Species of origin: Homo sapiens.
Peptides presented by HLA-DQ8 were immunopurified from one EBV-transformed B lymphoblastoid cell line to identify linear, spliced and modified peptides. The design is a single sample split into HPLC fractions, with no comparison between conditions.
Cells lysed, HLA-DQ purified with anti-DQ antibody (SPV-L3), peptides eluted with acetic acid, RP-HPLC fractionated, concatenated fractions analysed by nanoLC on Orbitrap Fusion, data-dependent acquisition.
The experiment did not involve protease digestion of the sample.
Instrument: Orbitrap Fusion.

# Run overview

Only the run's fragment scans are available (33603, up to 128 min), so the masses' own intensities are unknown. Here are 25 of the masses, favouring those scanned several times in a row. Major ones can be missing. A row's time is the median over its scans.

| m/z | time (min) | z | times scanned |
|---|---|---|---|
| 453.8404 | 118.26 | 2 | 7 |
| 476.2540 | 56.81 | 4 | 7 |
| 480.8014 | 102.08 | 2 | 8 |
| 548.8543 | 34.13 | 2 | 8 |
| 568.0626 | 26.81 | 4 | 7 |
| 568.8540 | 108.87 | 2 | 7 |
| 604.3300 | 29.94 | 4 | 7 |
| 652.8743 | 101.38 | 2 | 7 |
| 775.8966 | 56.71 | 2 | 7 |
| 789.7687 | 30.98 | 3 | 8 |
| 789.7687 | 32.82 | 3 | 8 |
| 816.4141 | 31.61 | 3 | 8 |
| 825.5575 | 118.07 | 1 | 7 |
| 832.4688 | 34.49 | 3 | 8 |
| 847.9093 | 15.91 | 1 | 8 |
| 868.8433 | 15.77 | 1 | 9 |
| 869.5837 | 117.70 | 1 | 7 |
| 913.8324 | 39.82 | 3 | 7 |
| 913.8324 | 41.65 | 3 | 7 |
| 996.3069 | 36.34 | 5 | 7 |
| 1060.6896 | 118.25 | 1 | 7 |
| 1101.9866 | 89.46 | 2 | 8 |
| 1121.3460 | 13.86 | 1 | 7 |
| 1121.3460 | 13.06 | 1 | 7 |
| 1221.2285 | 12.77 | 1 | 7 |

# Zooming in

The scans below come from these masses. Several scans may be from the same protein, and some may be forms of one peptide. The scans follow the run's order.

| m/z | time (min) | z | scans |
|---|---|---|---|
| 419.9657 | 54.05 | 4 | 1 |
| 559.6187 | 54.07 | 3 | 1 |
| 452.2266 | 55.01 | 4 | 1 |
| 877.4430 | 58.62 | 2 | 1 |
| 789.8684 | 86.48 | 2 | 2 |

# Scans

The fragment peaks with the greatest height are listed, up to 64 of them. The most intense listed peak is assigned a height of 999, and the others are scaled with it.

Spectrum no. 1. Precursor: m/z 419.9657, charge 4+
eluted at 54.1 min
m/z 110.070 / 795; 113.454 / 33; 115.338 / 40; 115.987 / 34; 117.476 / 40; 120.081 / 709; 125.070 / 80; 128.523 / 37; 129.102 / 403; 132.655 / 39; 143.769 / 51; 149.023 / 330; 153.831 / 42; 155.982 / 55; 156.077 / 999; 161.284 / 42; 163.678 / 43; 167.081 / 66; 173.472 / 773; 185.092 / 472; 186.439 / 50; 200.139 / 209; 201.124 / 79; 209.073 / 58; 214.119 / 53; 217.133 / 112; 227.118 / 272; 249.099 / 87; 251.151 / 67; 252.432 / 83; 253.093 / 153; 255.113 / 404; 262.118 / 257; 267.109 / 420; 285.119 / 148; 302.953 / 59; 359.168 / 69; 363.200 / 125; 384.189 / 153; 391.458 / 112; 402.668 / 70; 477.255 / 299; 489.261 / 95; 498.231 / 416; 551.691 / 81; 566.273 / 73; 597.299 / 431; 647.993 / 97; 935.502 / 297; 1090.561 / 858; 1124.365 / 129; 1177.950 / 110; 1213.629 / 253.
Assignments: y1 = 156.077 | y2 = 285.119 | y3 = 384.189 | y4 = 498.231 | y5 = 597.299 | y6++ = 363.200 | y8++ = 477.255 | y9 = 1090.561 | y2-H2O = 267.109 | y8-H2O = 935.502 | a2 = 185.092 | internal VN = 214.119 | internal IH = 251.151 | internal HD = 253.093 | internal FN = 262.118 | internal PFN = 359.168 | immonium H = 110.070 | immonium F = 120.081
Putative peptide: DPFNIHDLKVNVEH (prob. 99%)

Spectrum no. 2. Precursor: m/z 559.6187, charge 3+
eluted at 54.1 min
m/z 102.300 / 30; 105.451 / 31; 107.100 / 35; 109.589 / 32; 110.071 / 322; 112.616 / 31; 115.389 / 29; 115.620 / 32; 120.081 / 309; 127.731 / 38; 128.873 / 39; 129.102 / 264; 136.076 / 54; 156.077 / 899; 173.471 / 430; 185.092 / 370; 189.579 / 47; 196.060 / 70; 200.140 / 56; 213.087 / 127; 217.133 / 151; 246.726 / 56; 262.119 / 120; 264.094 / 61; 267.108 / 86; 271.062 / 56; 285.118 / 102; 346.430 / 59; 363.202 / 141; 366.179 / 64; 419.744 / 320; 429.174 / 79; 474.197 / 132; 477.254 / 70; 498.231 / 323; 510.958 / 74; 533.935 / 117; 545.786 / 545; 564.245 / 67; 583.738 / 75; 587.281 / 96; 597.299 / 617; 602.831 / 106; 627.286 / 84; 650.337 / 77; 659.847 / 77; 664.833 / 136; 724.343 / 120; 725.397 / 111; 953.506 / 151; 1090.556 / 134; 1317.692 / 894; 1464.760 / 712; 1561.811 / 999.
The same neutral mass as scan 1, at another charge and at about the same time. Shared peaks include that scan's y1, y2, y4, y5, y6++, y8++ and y9.
Assignments: y1 = 156.077 | y2 = 285.118 | y4 = 498.231 | y5 = 597.299 | y6 = 725.397 | y6++ = 363.202 | y7++ = 419.744 | y8 = 953.506 | y8++ = 477.254 | y9 = 1090.556 | y9++ = 545.786 | y11 = 1317.692 | y12 = 1464.760 | y13 = 1561.811 | b2 = 213.087 | b4 = 474.197 | b5 = 587.281 | b6 = 724.343 | y2-H2O = 267.108 | y3-H2O = 366.179 | y11-H2O++ = 650.337 | a2 = 185.092 | internal FN = 262.119 | immonium H = 110.071 | immonium F = 120.081
Putative peptide: DPFNIHDLKVNVEH (prob. 99%)

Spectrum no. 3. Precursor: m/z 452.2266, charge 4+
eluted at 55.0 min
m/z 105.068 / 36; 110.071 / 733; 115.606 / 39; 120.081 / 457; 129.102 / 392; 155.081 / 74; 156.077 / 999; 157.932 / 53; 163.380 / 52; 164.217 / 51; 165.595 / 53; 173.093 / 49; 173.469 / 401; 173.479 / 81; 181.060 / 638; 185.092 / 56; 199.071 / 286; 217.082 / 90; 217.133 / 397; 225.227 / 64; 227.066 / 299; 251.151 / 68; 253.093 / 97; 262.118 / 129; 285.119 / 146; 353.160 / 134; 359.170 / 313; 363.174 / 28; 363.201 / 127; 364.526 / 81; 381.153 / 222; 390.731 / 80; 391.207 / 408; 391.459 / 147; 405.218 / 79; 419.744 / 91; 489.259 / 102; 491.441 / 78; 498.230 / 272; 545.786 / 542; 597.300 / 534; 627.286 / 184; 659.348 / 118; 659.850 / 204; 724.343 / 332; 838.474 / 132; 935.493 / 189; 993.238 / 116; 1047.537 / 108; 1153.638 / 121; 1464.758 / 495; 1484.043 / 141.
Relative to scan 2, this peptide measures about 129.04 Da heavier. Recurring here: scan 2's y1, y2, y4, y5, y6++, y7++, y9++ and y12.
Assignments: y1 = 156.077 | y2 = 285.119 | y4 = 498.230 | y5 = 597.300 | y6++ = 363.201 | y7 = 838.474 | y7++ = 419.744 | y9++ = 545.786 | y11++ = 659.348 | y12 = 1464.758 | y13++++ = 391.207 | y8-H2O = 935.493 | b2-H2O = 227.066 | a2 = 217.082 | internal IH = 251.151 | internal HD = 253.093 | internal FN = 262.118 | internal PFN = 359.170 | internal PFNIHD = 724.343 | immonium H = 110.071 | immonium F = 120.081 | y13++++ iso1 = 391.459
Putative peptide: EDPFNIHDLKVNVEH (prob. 99%)

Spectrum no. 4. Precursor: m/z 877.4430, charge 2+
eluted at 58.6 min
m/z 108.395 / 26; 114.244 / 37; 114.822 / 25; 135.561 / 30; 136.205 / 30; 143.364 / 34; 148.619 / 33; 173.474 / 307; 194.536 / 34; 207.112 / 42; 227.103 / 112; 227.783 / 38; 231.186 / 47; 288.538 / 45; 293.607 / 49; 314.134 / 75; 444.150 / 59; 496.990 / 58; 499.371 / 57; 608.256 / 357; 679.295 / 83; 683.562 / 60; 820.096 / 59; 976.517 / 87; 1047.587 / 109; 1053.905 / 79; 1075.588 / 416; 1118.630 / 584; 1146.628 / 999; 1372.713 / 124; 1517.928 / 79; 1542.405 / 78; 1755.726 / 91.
Assignments: y5 = 608.256 | y6 = 679.295 | b9 = 976.517 | b10 = 1075.588 | b11 = 1146.628 | b13 = 1372.713 | a10 = 1047.587 | a11 = 1118.630 | internal PE = 227.103 | internal PES = 314.134
Putative peptide: IRSLYQSAGVAPESFE (prob. 90%)

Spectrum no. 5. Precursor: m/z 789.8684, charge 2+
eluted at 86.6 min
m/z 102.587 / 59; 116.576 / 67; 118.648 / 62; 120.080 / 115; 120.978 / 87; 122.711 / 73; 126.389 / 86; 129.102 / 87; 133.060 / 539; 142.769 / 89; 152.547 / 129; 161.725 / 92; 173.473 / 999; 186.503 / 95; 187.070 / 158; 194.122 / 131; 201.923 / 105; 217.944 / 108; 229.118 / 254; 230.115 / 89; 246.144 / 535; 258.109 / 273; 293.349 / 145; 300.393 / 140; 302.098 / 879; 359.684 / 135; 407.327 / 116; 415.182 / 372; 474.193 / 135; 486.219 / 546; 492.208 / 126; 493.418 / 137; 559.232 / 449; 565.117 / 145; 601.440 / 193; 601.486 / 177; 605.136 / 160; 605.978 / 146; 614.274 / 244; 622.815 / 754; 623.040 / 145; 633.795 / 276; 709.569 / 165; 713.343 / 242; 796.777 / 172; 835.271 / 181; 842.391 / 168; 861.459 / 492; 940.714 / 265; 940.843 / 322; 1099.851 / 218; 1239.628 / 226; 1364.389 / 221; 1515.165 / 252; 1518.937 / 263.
Assignments: y1 = 133.060 | y2 = 246.144 | b2 = 187.070 | b3 = 302.098 | b4 = 415.182 | b5 = 486.219 | b6 = 614.274 | b7 = 713.343 | b8 = 842.391 | y2-NH3 = 229.118 | internal ESFQ = 492.208 | immonium F = 120.080
Putative peptide: DADLAQVESFQELN (prob. 99%)

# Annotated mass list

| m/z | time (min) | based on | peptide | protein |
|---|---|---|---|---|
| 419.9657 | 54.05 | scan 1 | DPFNIHDLKVNVEH | PFKL |
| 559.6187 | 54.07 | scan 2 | DPFNIHDLKVNVEH | PFKL |
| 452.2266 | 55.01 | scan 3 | EDPFNIHDLKVNVEH | PFKL |
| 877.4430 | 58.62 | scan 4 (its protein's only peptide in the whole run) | IRSLYQSAGVAPESFE | FASN (rests on one peptide) |
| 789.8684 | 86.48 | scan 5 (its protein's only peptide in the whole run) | DADLAQVESFQELN | CLEC2D (rests on one peptide) |

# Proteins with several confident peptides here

- Scans 1, 2 and 3: 2 peptides of ATP-dependent 6-phosphofructokinase, liver type (PFKL, P17858). These scans cover residues 596-610 of its 780 residues.